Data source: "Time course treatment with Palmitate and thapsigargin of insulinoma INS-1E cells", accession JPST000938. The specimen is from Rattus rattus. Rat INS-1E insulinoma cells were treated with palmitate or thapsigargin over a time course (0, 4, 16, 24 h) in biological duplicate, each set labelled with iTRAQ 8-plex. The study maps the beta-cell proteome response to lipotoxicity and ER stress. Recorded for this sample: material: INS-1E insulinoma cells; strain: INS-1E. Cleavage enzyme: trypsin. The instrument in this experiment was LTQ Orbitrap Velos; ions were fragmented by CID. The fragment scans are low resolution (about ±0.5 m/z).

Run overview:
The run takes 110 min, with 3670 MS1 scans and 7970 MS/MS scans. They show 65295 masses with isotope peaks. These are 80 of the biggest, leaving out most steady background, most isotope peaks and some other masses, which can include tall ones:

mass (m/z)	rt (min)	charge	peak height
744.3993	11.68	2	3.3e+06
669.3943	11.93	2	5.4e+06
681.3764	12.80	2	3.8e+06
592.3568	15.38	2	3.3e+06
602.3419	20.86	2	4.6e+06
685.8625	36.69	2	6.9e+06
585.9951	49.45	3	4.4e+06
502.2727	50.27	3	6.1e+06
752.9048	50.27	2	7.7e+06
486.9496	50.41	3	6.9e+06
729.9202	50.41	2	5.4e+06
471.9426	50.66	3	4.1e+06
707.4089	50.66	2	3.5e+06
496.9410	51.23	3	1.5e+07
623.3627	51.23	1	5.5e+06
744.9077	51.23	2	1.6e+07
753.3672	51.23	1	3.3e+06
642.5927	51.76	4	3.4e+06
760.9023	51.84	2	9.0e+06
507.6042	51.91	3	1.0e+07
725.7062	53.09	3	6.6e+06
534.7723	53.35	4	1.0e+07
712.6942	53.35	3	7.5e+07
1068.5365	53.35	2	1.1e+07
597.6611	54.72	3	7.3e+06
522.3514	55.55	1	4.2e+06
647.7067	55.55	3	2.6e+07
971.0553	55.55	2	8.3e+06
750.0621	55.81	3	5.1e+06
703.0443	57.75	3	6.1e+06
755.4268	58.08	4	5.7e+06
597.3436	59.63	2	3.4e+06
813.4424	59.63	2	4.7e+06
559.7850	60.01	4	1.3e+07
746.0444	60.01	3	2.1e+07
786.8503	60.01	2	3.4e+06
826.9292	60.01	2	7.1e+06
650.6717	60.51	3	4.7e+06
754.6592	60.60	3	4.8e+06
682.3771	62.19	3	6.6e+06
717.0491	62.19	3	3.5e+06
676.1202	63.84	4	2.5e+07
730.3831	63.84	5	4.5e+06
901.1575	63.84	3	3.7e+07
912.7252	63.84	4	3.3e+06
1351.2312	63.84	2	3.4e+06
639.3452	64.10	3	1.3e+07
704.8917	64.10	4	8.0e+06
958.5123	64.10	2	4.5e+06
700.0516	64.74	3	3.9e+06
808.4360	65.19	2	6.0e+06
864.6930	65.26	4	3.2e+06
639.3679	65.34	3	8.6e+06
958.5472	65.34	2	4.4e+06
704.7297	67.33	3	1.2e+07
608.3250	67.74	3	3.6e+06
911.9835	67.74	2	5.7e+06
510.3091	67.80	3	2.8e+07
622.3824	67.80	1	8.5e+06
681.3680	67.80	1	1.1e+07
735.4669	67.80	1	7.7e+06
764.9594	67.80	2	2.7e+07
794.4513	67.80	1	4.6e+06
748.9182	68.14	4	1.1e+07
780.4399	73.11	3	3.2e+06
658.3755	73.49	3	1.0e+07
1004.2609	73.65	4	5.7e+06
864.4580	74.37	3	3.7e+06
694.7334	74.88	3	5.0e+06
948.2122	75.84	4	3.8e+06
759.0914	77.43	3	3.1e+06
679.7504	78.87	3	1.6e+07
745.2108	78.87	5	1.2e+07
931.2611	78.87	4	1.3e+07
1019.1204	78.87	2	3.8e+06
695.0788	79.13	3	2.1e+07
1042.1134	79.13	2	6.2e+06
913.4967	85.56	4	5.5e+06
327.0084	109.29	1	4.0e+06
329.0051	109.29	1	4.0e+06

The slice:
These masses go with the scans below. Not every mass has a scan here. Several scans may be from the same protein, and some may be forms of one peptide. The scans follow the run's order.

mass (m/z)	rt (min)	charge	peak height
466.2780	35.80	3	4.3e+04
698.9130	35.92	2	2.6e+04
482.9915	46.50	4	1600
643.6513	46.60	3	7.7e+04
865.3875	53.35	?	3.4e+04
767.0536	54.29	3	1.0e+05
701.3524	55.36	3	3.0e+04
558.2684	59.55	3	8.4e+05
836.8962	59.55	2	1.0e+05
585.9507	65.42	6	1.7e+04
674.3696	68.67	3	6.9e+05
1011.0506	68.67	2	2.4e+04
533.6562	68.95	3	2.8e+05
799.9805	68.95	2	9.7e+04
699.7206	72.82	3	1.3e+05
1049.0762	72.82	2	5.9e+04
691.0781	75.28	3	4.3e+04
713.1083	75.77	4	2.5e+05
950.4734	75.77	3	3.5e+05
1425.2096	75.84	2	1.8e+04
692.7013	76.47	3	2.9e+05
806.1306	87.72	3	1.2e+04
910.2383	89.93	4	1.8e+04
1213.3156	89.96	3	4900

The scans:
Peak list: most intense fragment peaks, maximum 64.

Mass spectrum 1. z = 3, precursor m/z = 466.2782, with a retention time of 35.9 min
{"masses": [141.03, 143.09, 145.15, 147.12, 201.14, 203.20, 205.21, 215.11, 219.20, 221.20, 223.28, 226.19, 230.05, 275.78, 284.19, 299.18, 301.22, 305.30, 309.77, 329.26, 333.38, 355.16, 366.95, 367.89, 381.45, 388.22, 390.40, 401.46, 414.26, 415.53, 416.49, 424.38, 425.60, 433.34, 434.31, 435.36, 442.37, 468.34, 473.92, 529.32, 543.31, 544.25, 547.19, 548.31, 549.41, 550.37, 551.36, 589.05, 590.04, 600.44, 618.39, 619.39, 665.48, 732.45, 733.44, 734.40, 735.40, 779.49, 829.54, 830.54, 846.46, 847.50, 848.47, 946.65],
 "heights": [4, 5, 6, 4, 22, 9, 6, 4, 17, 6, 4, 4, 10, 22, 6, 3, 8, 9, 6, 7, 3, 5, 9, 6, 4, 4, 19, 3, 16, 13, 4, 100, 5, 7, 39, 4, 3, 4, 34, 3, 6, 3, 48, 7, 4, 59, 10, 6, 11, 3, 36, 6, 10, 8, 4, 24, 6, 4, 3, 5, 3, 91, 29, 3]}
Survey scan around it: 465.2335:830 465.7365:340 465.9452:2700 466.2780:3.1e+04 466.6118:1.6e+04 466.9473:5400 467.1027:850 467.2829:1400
Candidate: (+304.21)-ELANDVK(+304.21)
Assignment confidence: very strong
Source protein: Sulfhydryl oxidase 1 (Qsox1, Q6IUU3, Rattus norvegicus)
Fragment annotation: 424.38: b5^2; 847.50: b5; 550.37: y2; 547.19: b2; 434.31: b1; 618.39: b3; 473.92: b6^2; 848.47: b5 13C; 275.78: y2^2; 390.40: y4^2; 415.53: b5-H2O^2; 665.48: y3; 551.36: y2 13C; 366.95: b4^2; 732.45: b4; 433.34: y1-H2O; 548.31: b2 13C; 619.39: b3 13C; 733.44: b4 13C; 779.49: y4; 226.19: y1^2; 435.36: b1 13C; 529.32: b2-H2O; 600.44: b3-H2O

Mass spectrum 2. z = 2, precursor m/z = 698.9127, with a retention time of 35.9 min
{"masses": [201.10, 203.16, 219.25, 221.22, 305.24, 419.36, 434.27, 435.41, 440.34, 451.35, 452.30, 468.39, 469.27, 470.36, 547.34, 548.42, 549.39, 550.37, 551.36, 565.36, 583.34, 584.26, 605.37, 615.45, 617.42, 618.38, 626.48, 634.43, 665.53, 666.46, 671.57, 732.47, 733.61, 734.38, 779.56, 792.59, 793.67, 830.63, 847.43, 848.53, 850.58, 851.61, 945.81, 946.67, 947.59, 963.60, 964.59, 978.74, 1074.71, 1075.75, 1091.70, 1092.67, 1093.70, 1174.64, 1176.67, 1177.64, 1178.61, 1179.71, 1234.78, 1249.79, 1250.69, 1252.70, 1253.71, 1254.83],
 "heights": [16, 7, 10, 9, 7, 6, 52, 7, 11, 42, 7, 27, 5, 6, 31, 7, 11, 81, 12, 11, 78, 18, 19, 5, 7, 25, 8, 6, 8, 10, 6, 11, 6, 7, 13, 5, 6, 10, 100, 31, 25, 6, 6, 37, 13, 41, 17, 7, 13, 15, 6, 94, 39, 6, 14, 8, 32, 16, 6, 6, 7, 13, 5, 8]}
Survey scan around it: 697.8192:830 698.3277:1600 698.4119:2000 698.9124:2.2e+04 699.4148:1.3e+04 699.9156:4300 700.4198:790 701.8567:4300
The same neutral mass as scan 1, in a different charge state and at about the same time. Recurring here: that scan's b1, b2, b3, b4, b5, y2, y3 and y4.
Candidate: (+304.21)-ELANDVK(+304.21)
Assignment confidence: very strong
Source protein: Sulfhydryl oxidase 1 (Qsox1, Q6IUU3, Rattus norvegicus)
Fragment annotation: 847.43: b5; 550.37: y2; 434.27: b1; 451.35: y1; 963.60: y6; 946.67: b6; 848.53: b5 13C; 547.34: b2; 850.58: y5; 618.38: b3; 964.59: y6 13C; 779.56: y4; 947.59: b6 13C; 551.36: y2 13C; 732.47: b4; 665.53: y3; 452.30: y1 13C; 548.42: b2 13C; 435.41: b1 13C; 851.61: y5 13C; 733.61: b4 13C

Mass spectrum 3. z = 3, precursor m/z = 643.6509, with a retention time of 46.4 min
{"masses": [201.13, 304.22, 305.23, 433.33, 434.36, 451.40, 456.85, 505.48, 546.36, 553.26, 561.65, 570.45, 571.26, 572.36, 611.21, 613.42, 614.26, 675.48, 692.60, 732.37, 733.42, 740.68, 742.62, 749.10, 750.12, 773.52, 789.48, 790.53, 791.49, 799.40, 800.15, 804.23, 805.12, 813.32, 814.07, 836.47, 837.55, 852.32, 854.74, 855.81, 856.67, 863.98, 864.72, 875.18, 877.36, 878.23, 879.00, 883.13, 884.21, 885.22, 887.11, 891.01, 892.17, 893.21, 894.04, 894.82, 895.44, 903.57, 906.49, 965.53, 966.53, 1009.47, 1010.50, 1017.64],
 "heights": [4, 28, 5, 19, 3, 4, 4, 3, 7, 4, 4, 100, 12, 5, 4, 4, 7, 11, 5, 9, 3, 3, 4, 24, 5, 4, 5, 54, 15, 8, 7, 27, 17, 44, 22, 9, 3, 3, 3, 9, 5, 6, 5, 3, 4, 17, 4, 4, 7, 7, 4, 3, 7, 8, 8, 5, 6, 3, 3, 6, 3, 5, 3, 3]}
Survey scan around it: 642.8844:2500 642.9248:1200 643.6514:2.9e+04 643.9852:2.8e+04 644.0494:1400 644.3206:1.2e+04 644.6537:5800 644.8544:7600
Candidate: (+304.21)-QLEDLNYC(+57.02)REER
Assignment confidence: very strong
Source protein: Nuclear pore complex protein Nup88 (Nup88, O08658, Rattus norvegicus)
Fragment annotation: 570.45: y8^2; 790.53: b4; 813.32: b10^2; 304.22: y2; 749.10: b9^2 or y11^2; 433.33: b1 or y3; 878.23: b11^2; 791.49: b4 13C; 675.48: b3; 732.37: y5-NH3; 546.36: b2; 895.44: y6-NH3; 456.85: y6^2; 733.42: y5-NH3 13C; 1017.64: b6; 903.57: b5

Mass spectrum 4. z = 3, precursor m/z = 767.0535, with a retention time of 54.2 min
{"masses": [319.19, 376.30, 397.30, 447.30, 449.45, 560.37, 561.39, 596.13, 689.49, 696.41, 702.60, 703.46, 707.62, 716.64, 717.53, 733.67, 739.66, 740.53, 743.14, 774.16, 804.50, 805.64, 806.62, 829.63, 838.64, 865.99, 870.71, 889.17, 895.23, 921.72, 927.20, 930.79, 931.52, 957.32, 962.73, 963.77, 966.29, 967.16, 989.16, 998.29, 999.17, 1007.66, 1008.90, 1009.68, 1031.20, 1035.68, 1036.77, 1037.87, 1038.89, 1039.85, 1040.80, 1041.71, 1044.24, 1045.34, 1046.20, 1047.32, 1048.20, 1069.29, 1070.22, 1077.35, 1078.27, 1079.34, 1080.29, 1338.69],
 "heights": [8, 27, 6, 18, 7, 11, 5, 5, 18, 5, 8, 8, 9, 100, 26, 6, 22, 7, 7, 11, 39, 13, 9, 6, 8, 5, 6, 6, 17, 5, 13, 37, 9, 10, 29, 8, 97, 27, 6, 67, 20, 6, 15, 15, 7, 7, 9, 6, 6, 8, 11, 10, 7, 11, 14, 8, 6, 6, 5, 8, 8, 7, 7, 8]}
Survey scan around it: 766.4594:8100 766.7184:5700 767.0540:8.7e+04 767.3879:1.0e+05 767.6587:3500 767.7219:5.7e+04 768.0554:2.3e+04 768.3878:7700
Candidate: (+304.21)-AALEDSSGSSELQEIM(+15.99)RR
Assignment confidence: strong
Source protein: Epidermal growth factor receptor kinase substrate 8 (Eps8, F1M3L7, Rattus norvegicus)
Fragment annotation: 804.50: b5; 962.73: y17^2; 376.30: b1; 689.49: b4; 447.30: b2; 805.64: b5 13C; 927.20: y16^2; 560.37: b3; 1338.69: b11; 1035.68: b8; 870.71: y15^2; 1007.66: a8; 561.39: b3 13C

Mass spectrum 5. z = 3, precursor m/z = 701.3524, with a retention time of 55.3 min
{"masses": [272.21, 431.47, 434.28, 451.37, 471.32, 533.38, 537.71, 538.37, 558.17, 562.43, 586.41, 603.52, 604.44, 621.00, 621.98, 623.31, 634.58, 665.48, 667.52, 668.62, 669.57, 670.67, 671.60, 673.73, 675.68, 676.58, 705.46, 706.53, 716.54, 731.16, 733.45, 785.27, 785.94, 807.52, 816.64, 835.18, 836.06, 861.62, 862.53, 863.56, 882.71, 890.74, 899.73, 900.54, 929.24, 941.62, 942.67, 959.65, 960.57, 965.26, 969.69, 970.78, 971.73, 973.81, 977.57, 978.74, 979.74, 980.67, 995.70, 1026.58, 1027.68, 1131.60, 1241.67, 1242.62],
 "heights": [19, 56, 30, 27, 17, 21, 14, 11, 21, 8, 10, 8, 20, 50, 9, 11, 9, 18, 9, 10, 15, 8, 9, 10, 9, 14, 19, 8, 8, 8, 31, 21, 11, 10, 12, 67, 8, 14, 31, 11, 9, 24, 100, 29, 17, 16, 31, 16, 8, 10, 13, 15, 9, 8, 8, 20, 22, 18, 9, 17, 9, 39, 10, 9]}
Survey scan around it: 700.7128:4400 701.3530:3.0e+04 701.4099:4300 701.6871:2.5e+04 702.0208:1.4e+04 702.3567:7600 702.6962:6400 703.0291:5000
Candidate: (+304.21)-EVAEEYTDRFSPQAR
Assignment confidence: very strong
Source protein: G protein-coupled receptor kinase 6 (Grk6, P97711, Rattus norvegicus)
Fragment annotation: 835.18: y14^2; 431.47: y7^2; 621.00: y10^2; 862.53: b5; 733.45: b4; 434.28: b1; 533.38: b2; 604.44: b3; 705.46: y6; 929.24: b13^2; 471.32: y4; 861.62: y7; 816.64: b11^2; 863.56: b5 13C; 1241.67: b8; 586.41: b3-H2O; 807.52: b11-H2O^2; 1242.62: b8 13C; 706.53: y6 13C

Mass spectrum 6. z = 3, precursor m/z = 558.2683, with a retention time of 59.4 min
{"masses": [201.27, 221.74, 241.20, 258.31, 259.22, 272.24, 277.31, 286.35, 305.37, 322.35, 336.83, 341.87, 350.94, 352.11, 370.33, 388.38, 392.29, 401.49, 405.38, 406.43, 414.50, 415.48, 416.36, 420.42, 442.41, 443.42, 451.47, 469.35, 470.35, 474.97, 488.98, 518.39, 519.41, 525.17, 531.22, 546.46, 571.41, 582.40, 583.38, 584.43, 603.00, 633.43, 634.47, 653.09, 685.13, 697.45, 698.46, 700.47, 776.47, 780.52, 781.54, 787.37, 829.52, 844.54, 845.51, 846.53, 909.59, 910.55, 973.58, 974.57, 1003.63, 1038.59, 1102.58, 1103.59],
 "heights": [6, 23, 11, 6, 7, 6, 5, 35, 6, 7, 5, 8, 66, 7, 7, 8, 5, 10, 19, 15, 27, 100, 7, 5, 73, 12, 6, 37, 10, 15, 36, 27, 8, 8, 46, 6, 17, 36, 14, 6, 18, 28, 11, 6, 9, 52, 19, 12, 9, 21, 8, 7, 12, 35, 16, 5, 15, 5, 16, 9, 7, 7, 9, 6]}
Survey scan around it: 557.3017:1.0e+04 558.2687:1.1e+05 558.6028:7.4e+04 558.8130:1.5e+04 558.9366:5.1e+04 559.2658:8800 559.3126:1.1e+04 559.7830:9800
Candidate: (+304.21)-HEEEFDLFM(+15.99)R
Assignment confidence: very strong
Source protein: SWI/SNF-related matrix-associated actin-dependent regulator of chromatin subfamily A member 4 (Smarca4, Q8K1P7, Rattus norvegicus)
Fragment annotation: 415.48: b4^2; 442.41: b1; 350.94: b3^2; 697.45: y5; 469.35: y3; 488.98: b5^2; 582.40: y4; 286.35: b2^2; 844.54: y6; 221.74: b1^2; 698.46: y5 13C; 603.00: b7^2; 571.41: b2; 845.51: y6 13C; 973.58: y7; 583.38: y4 13C; 443.42: b1 13C; 700.47: b3; 829.52: b4; 470.35: y3 13C; 1102.58: y8; 974.57: y7 13C; 322.35: y2; 1103.59: y8 13C; 546.46: b6^2

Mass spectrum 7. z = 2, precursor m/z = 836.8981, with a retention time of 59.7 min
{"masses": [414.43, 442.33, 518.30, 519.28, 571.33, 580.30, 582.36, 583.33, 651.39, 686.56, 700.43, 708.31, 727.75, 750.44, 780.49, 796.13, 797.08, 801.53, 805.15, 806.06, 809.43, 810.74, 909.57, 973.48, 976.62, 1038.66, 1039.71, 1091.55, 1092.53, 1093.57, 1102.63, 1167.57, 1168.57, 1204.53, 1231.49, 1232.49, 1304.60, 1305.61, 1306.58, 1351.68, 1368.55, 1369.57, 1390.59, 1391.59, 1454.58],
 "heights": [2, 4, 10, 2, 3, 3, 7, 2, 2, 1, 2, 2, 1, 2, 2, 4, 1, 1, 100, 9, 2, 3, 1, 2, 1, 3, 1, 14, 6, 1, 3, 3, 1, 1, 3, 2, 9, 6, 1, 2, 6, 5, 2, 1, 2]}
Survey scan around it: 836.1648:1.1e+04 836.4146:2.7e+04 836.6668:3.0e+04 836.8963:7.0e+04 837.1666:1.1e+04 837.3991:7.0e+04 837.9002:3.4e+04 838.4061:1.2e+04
Same neutral mass as scan 6, at another charge and at about the same time. Shared peaks include that scan's b1, b2, b3, y4 and y8.
Candidate: (+304.21)-HEEEFDLFM(+15.99)R
Assignment confidence: strong
Source protein: SWI/SNF-related matrix-associated actin-dependent regulator of chromatin subfamily A member 4 (Smarca4, Q8K1P7, Rattus norvegicus)
Fragment annotation: 1091.55: b6; 582.36: y4; 1092.53: b6 13C; 442.33: b1; 1102.63: y8; 1231.49: y9; 571.33: b2; 700.43: b3; 583.33: y4 13C; 1232.49: y9 13C; 1351.68: b8

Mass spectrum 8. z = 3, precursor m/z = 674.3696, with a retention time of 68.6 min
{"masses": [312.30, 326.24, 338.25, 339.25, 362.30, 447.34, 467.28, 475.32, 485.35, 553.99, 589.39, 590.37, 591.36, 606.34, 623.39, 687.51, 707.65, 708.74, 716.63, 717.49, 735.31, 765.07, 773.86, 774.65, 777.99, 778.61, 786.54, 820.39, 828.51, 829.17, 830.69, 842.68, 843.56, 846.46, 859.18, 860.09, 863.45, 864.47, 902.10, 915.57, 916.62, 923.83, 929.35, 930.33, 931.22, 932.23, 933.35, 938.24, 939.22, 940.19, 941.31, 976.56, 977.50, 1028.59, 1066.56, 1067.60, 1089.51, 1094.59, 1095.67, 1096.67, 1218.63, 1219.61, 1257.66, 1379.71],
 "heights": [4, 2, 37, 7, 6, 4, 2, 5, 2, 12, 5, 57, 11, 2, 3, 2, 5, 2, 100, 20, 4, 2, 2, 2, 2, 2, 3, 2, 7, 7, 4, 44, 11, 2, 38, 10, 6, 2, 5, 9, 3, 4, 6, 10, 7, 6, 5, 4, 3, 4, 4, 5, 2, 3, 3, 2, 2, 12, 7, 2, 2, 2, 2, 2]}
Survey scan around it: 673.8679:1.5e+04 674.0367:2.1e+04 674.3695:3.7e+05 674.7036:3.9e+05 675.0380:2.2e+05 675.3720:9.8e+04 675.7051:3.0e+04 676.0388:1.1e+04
Candidate: (+304.21)-GLDPVEILQEREYR
Assignment confidence: very strong
Source protein: SWI/SNF-related matrix-associated actin-dependent regulator of chromatin subfamily A member 4 (Smarca4, Q8K1P7, Rattus norvegicus)
Fragment annotation: 716.63: y11^2; 590.37: b3; 842.68: b12^2; 338.25: y2; 553.99: y8^2; 591.36: b3 13C; 915.57: b6; 863.45: y6-NH3; 362.30: b1; 976.56: y7-NH3; 475.32: b2; 447.34: a2; 735.31: y5-NH3; 312.30: y4^2; 830.69: y13^2; 786.54: b5; 916.62: b6 13C; 623.39: y4; 1028.59: b7; 467.28: y3; 864.47: y6-NH3 13C; 687.51: b4; 777.99: b11^2; 977.50: y7-NH3 13C

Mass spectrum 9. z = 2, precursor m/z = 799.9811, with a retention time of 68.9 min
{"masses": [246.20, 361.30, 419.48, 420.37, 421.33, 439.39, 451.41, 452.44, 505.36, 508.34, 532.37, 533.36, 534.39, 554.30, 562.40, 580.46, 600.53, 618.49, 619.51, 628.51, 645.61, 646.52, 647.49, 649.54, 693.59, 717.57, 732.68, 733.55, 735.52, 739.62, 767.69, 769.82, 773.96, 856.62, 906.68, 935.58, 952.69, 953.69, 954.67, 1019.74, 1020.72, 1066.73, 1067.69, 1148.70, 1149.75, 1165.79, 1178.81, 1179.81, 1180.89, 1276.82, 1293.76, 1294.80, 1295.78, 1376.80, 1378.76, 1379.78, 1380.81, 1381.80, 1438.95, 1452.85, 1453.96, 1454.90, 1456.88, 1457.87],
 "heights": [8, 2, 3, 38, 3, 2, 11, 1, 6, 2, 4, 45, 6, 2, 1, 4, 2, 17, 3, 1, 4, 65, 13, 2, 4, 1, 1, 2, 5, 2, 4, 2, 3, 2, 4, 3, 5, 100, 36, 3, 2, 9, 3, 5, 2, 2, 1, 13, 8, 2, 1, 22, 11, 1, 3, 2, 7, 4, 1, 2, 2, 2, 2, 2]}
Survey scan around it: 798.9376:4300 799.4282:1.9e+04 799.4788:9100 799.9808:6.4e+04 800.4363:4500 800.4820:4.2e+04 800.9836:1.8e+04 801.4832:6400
Candidate: (+304.21)-DLIPYLEK(+304.21)
Assignment confidence: very strong
Source protein: U5 small nuclear ribonucleoprotein 200 kDa helicase (Snrnp200, F1LNJ2, Rattus norvegicus)
Fragment annotation: 953.69: y5; 646.52: b3; 533.36: b2; 420.37: b1; 954.67: y5 13C; 618.49: a3; 1179.81: y7; 647.49: b3 13C; 451.41: y1; 1066.73: y6; 1180.89: y7 13C; 505.36: a2; 534.39: b2 13C; 1148.70: b7; 693.59: y3; 580.46: y2; 906.68: b5; 1019.74: b6; 421.33: b1 13C; 1067.69: y6 13C; 935.58: y5-H2O; 1149.75: b7 13C; 1020.72: b6 13C; 628.51: b3-H2O; 452.44: y1 13C

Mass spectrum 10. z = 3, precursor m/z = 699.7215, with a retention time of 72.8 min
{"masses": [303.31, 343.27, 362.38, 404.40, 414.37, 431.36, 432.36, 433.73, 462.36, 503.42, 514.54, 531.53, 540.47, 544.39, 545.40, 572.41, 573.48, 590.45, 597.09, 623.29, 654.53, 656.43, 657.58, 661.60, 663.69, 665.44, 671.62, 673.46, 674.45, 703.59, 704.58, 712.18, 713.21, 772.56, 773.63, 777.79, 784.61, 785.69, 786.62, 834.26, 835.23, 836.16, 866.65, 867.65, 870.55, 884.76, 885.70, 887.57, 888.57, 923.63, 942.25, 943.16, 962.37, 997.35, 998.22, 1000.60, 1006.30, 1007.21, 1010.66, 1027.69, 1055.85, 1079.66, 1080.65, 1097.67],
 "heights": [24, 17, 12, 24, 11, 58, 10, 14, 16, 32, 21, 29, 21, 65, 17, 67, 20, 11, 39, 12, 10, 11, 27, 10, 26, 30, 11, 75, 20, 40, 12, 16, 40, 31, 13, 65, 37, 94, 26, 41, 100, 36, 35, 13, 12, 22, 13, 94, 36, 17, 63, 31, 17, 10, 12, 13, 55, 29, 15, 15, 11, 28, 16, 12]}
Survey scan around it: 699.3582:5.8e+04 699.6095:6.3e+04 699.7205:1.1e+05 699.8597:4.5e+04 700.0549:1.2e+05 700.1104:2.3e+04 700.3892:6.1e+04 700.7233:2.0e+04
Candidate: (+304.21)-VVSIYGSSIDVELQQR
Assignment confidence: very strong
Source protein: AP-1 complex subunit gamma (Ap1g1, A0A8I5Y697, Rattus norvegicus)
Fragment annotation: 887.57: y7; 673.46: y5; 777.79: b12^2; 544.39: y4; 431.36: y3; 834.26: b13^2; 713.21: b11^2; 703.59: b4; 597.09: b9-H2O^2; 888.57: y7 13C; 866.65: b5; 503.42: b2; 772.56: y6; 663.69: b10^2; 303.31: y2; 404.40: b1; 540.47: b8-H2O^2; 674.45: y5 13C; 962.37: b15^2; 545.40: y4 13C; 923.63: b6; 1010.66: b7; 867.65: b5 13C; 1000.60: y8; 773.63: y6 13C; 1097.67: b8; 870.55: y7-NH3; 704.58: b4 13C; 590.45: b3; 656.43: y5-NH3; 432.36: y3 13C; 654.53: b10-H2O^2

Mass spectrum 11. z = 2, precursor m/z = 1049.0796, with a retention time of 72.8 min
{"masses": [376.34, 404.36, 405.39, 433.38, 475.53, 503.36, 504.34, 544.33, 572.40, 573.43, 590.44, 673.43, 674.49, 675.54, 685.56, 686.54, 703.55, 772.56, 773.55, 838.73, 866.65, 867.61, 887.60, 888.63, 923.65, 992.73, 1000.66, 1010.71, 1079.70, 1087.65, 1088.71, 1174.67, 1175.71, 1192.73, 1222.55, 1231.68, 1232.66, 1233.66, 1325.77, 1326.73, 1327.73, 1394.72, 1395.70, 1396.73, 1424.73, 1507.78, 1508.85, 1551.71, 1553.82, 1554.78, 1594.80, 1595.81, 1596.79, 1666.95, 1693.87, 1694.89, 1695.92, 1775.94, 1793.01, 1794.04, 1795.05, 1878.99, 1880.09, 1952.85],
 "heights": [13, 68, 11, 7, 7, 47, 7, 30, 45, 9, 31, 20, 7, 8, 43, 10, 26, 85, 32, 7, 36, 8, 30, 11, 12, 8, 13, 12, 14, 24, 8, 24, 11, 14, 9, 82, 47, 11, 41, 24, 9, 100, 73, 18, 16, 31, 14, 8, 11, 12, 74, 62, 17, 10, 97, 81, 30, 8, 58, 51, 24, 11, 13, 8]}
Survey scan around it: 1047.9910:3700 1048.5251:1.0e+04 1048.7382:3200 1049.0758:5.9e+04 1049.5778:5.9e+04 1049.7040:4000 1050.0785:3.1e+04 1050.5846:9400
Same neutral mass as scan 10, in a different charge state and at about the same time. Shared peaks include that scan's b5, b6, b7, y4, y5, y6, y7 and y8.
Candidate: (+304.21)-VVSIYGSSIDVELQQR
Assignment confidence: very strong
Source protein: AP-1 complex subunit gamma (Ap1g1, A0A8I5Y697, Rattus norvegicus)
Fragment annotation: 1394.72: y12; 1693.87: y15; 772.56: y6; 1231.68: y11; 1694.89: y15 13C; 1594.80: y14; 1395.70: y12 13C; 404.36: b1; 1595.81: y14 13C; 503.36: b2; 1232.66: y11 13C; 572.40: b3-H2O; 685.56: b4-H2O; 1325.77: b10; 866.65: b5; 773.55: y6 13C; 1507.78: y13; 590.44: b3; 544.33: y4; 887.60: y7; 703.55: b4; 1326.73: b10 13C; 1087.65: y9; 1174.67: y10; 1795.05: b14; 673.43: y5; 1424.73: b11; 1508.85: y13 13C; 1079.70: b8-H2O; 1192.73: b9-H2O; 376.34: a1; 1000.66: y8; 1554.78: b12 13C; 1010.71: b7; 923.65: b6; 1175.71: y10 13C; 888.63: y7 13C; 1553.82: b12; 405.39: b1 13C; 1666.95: b13; 686.54: b4-H2O 13C; 573.43: b3-H2O 13C; 1088.71: y9 13C; 867.61: b5 13C; 992.73: b7-H2O; 675.54: a4; 504.34: b2 13C; 475.53: a2; 674.49: y5 13C

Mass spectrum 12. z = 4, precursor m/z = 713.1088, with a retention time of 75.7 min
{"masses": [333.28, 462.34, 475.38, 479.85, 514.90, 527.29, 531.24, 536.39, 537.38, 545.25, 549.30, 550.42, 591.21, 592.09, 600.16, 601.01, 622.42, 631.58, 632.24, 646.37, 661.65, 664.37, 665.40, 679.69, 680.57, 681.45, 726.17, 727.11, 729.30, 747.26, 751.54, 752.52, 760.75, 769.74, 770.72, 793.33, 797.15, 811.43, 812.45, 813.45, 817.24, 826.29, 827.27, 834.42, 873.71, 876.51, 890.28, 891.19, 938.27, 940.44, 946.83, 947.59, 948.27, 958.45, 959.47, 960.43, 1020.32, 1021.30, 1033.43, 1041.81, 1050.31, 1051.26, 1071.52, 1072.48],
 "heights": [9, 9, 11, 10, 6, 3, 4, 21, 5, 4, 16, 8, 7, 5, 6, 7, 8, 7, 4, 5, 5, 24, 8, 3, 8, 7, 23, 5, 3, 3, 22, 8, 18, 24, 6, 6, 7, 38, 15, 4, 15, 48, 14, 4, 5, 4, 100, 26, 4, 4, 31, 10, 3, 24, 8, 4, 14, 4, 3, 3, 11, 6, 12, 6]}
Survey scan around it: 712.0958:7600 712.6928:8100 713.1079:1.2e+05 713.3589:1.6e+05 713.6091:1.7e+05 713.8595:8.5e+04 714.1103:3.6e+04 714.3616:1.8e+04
Candidate: (+304.21)-GIFEPFGRIESIQLM(+15.99)M(+15.99)DSETGR
Assignment confidence: very strong
Source protein: RNA-binding protein 39 (Rbm39, Q5BJP4, Rattus norvegicus)
Fragment annotation: 890.28: b13^2; 826.29: b12^2; 811.43: y7; 946.83: b14^2; 664.37: y6; 769.74: b11^2; 958.45: y8; 726.17: b10^2; 751.54: b4; 536.39: y9^2; 549.30: y5; 812.45: y7 13C; 817.24: b12-H2O^2; 1020.32: b15^2; 1071.52: y9; 475.38: b2; 1050.31: y18^2; 479.85: y8^2; 333.28: y3; 462.34: y4; 622.42: b3; 752.52: b4 13C; 959.47: y8 13C; 665.40: y6 13C; 550.42: y5 13C; 1072.48: y9 13C; 646.37: y6-H2O; 940.44: y8-H2O

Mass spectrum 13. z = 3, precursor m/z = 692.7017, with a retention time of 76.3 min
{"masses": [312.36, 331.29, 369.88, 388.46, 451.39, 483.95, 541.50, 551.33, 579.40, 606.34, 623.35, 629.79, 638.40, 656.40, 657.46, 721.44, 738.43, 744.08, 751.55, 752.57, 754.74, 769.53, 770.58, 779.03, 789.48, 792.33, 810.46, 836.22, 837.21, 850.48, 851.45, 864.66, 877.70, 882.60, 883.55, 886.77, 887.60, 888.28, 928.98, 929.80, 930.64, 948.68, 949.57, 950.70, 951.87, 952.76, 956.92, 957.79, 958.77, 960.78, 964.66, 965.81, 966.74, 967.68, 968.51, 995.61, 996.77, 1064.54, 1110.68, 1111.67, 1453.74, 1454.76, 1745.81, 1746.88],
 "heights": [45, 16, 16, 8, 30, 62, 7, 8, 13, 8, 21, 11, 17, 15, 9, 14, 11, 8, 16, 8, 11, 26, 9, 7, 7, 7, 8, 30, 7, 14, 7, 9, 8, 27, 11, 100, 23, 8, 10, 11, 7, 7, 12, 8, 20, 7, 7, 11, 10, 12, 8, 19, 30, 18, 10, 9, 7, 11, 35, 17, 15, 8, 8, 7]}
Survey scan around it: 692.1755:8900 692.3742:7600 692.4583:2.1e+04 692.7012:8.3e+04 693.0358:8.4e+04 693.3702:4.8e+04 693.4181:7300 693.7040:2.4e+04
Candidate: (+304.21)-TYSLLLDVEDYERR
Assignment confidence: very strong
Source protein: Protein PAT1 homolog 1 (Patl1, B5DF93, Rattus norvegicus)
Fragment annotation: 483.95: y7^2; 312.36: y4^2; 1110.68: b7; 836.22: y13^2; 882.60: b5; 769.53: b4; 623.35: y4; 951.87: b13^2; 638.40: b3-H2O; 1111.67: b7 13C; 369.88: y5^2; 331.29: y2; 751.55: b4-H2O; 656.40: b3; 1453.74: b10; 721.44: y5-NH3; 850.48: y6-NH3; 883.55: b5 13C; 754.74: y12^2; 738.43: y5; 1064.54: y8-NH3; 770.58: b4 13C; 995.61: b6; 864.66: b12-H2O^2 or b5-H2O; 1745.81: b12; 1454.76: b10 13C; 606.34: y4-NH3; 551.33: b2-H2O; 752.57: b4-H2O 13C; 996.77: b6 13C; 1746.88: b12 13C; 851.45: y6-NH3 13C

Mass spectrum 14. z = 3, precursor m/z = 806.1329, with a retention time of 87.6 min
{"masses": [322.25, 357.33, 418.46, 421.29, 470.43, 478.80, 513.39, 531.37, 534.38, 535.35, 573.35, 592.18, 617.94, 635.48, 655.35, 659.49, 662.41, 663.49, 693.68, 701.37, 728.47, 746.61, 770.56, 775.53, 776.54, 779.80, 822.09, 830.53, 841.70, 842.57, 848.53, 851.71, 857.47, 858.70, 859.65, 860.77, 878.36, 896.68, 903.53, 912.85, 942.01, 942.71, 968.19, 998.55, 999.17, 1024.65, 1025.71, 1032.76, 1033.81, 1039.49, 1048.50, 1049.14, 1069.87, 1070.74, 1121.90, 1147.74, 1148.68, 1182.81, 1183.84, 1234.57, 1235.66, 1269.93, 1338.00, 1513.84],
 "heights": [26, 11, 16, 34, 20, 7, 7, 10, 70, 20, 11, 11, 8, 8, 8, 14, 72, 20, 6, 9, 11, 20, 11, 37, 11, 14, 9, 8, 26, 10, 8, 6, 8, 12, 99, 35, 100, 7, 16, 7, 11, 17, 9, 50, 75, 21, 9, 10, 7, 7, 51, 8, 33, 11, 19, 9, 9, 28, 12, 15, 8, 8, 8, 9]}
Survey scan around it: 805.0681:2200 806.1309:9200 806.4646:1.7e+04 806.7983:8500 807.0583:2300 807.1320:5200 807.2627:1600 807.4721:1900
Candidate: (+304.21)-LLGASLPLLSDEQLQLVM(+15.99)R
Assignment confidence: very strong
Source protein: Myb-binding protein 1A (Mybbp1a, O35821, Rattus norvegicus)
Fragment annotation: 878.36: b14^2; 859.65: b6; 662.41: y5; 534.38: y4; 1048.50: b17^2; 998.55: b16^2; 775.53: y6; 860.77: b6 13C; 421.29: y3; 1069.87: b8; 1182.81: b9; 322.25: y2; 841.70: b6-H2O; 535.35: y4 13C; 663.49: y5 13C; 746.61: b5; 1121.90: b18^2; 418.46: b1; 903.53: y7; 1234.57: y10; 779.80: y13^2; 659.49: b4; 1183.84: b9 13C; 776.54: y6 13C; 942.01: b15^2; 1070.74: b8 13C; 770.56: y13-H2O^2; 728.47: b5-H2O; 592.18: b9^2; 842.57: b6-H2O 13C; 1032.76: y8; 531.37: b2; 1513.84: b12; 1147.74: y9; 617.94: y10^2; 635.48: b10^2; 1235.66: y10 13C; 1269.93: b10; 513.39: b2-H2O; 1033.81: y8 13C; 478.80: b7^2

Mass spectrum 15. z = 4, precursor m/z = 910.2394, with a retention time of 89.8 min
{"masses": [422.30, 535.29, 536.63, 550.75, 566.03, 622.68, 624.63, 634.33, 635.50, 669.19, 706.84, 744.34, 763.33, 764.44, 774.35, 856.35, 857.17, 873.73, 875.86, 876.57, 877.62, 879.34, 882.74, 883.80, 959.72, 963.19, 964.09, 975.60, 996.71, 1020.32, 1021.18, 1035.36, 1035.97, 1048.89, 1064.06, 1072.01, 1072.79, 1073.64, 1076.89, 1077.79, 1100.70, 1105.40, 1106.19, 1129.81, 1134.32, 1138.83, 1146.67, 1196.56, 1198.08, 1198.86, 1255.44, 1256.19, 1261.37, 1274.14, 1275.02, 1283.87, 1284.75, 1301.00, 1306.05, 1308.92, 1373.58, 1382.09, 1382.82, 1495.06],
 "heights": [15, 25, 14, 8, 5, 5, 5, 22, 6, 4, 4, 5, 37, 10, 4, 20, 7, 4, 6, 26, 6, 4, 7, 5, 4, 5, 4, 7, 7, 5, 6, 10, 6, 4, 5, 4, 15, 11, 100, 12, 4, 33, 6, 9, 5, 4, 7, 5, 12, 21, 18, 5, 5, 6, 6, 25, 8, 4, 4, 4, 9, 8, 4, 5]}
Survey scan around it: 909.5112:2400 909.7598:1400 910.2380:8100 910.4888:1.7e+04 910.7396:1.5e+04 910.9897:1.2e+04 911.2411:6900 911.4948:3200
Candidate: (+304.21)-NVQNINLFVVDEVHLIGGENGPVLEVIC(+57.02)SR
Assignment confidence: very strong
Source protein: U5 small nuclear ribonucleoprotein 200 kDa helicase (Snrnp200, F1LNJ2, Rattus norvegicus)
Fragment annotation: 1076.89: b16^2; 763.33: y6; 1105.40: b17^2; 876.57: y7; 535.29: y4; 1283.87: b21^2; 634.33: y5; 1255.44: b20^2; 422.30: y3; 1072.79: y9; 1198.08: b19^2; 1073.64: y9 13C; 764.44: y6 13C; 1129.81: y10; 1382.09: b23^2; 1146.67: y21^2; 975.60: y8; 877.62: y7 13C; 635.50: y5 13C; 1020.32: b15^2; 1100.70: b7; 873.73: b5

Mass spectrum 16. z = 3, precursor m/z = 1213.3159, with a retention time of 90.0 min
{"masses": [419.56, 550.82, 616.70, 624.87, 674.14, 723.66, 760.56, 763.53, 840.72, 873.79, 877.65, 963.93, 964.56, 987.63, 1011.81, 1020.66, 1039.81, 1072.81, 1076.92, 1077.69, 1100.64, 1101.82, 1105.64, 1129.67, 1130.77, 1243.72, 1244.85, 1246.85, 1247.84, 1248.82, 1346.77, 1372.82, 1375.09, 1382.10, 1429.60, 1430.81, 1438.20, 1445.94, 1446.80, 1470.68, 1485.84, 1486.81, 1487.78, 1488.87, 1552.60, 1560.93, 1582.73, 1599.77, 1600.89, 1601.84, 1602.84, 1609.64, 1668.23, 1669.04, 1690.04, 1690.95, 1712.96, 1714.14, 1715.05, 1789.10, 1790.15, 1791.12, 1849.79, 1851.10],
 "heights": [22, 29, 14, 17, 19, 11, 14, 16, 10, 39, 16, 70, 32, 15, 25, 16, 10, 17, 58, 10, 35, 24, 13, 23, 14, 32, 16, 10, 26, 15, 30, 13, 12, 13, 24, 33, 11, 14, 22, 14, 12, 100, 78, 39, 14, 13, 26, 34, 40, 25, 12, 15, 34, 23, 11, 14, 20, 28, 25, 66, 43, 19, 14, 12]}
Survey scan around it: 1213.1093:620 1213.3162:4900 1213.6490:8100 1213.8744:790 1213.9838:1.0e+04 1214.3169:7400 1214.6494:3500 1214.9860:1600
Same neutral mass as scan 15, at another charge and at about the same time. Shared peaks include that scan's b5, b7, b16^2, b23^2, y6 and y10.
Candidate: (+304.21)-NVQNINLFVVDEVHLIGGENGPVLEVIC(+57.02)SR
Assignment confidence: very strong
Source protein: U5 small nuclear ribonucleoprotein 200 kDa helicase (Snrnp200, F1LNJ2, Rattus norvegicus)
Fragment annotation: 1486.81: y14; 1487.78: y14 13C; 963.93: b14^2; 1789.10: b13; 1076.92: b16^2; 1790.15: b13 13C; 873.79: b5; 1100.64: b7; 1599.77: y15; 1243.72: y11; 1346.77: b9; 1247.84: b8; 1101.82: b7 13C; 1429.60: y13 or b24-H2O^2; 1129.67: y10; 1712.96: y16; 674.14: b9^2; 1072.81: y9 or a7; 1244.85: y11 13C; 763.53: y6; 987.63: b6; 1248.82: b8 13C; 760.56: b4; 1445.94: b10; 1552.60: b26^2; 1130.77: y10 13C; 1382.10: b23^2; 1372.82: y12; 1560.93: b11 or y28^2; 723.66: b10^2; 1438.20: b24^2; 1690.04: b12; 1039.81: y19^2

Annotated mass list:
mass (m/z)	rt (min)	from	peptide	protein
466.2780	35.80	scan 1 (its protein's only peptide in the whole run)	(+304.21)-ELANDVK(+304.21)	Qsox1 (rests on one peptide)
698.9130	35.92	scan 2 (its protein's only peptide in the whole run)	(+304.21)-ELANDVK(+304.21)	Qsox1 (rests on one peptide)
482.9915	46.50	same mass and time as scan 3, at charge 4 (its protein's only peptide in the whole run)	(+304.21)-QLEDLNYC(+57.02)REER	Nup88 (rests on one peptide)
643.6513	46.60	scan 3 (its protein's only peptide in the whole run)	(+304.21)-QLEDLNYC(+57.02)REER	Nup88 (rests on one peptide)
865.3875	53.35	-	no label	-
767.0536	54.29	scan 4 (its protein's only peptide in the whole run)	(+304.21)-AALEDSSGSSELQEIM(+15.99)RR	Eps8 (rests on one peptide)
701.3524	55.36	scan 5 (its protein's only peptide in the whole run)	(+304.21)-EVAEEYTDRFSPQAR	Grk6 (rests on one peptide)
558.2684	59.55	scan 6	(+304.21)-HEEEFDLFM(+15.99)R	Smarca4
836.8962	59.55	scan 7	(+304.21)-HEEEFDLFM(+15.99)R	Smarca4
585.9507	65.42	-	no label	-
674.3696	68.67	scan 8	(+304.21)-GLDPVEILQEREYR	Smarca4
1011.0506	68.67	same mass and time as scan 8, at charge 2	(+304.21)-GLDPVEILQEREYR	Smarca4
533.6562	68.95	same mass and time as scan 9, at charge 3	(+304.21)-DLIPYLEK(+304.21)	Snrnp200
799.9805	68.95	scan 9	(+304.21)-DLIPYLEK(+304.21)	Snrnp200
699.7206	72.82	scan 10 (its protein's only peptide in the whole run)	(+304.21)-VVSIYGSSIDVELQQR	Ap1g1 (rests on one peptide)
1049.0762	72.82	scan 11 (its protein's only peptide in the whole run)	(+304.21)-VVSIYGSSIDVELQQR	Ap1g1 (rests on one peptide)
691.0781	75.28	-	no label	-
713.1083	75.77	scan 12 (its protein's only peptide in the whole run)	(+304.21)-GIFEPFGRIESIQLM(+15.99)M(+15.99)DSETGR	Rbm39 (rests on one peptide)
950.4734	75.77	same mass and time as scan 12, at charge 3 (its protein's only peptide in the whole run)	(+304.21)-GIFEPFGRIESIQLM(+15.99)M(+15.99)DSETGR	Rbm39 (rests on one peptide)
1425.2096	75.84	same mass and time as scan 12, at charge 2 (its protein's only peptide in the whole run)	(+304.21)-GIFEPFGRIESIQLM(+15.99)M(+15.99)DSETGR	Rbm39 (rests on one peptide)
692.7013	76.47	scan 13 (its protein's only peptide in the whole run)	(+304.21)-TYSLLLDVEDYERR	Patl1 (rests on one peptide)
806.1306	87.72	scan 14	(+304.21)-LLGASLPLLSDEQLQLVM(+15.99)R	Mybbp1a
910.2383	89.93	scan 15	(+304.21)-NVQNINLFVVDEVHLIGGENGPVLEVIC(+57.02)SR	Snrnp200
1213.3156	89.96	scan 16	(+304.21)-NVQNINLFVVDEVHLIGGENGPVLEVIC(+57.02)SR	Snrnp200

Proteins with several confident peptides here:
- Scans 6, 7 and 8: 2 peptides of SWI/SNF-related matrix-associated actin-dependent regulator of chromatin subfamily A member 4 (Smarca4, Q8K1P7, Rattus norvegicus). These scans cover residues 360-373 and 1276-1285 of its 1613 residues.
- Scans 9, 15 and 16: 2 peptides of U5 small nuclear ribonucleoprotein 200 kDa helicase (Snrnp200, F1LNJ2, Rattus norvegicus). These scans cover residues 1447-1476 and 1599-1606 of its 2139 residues.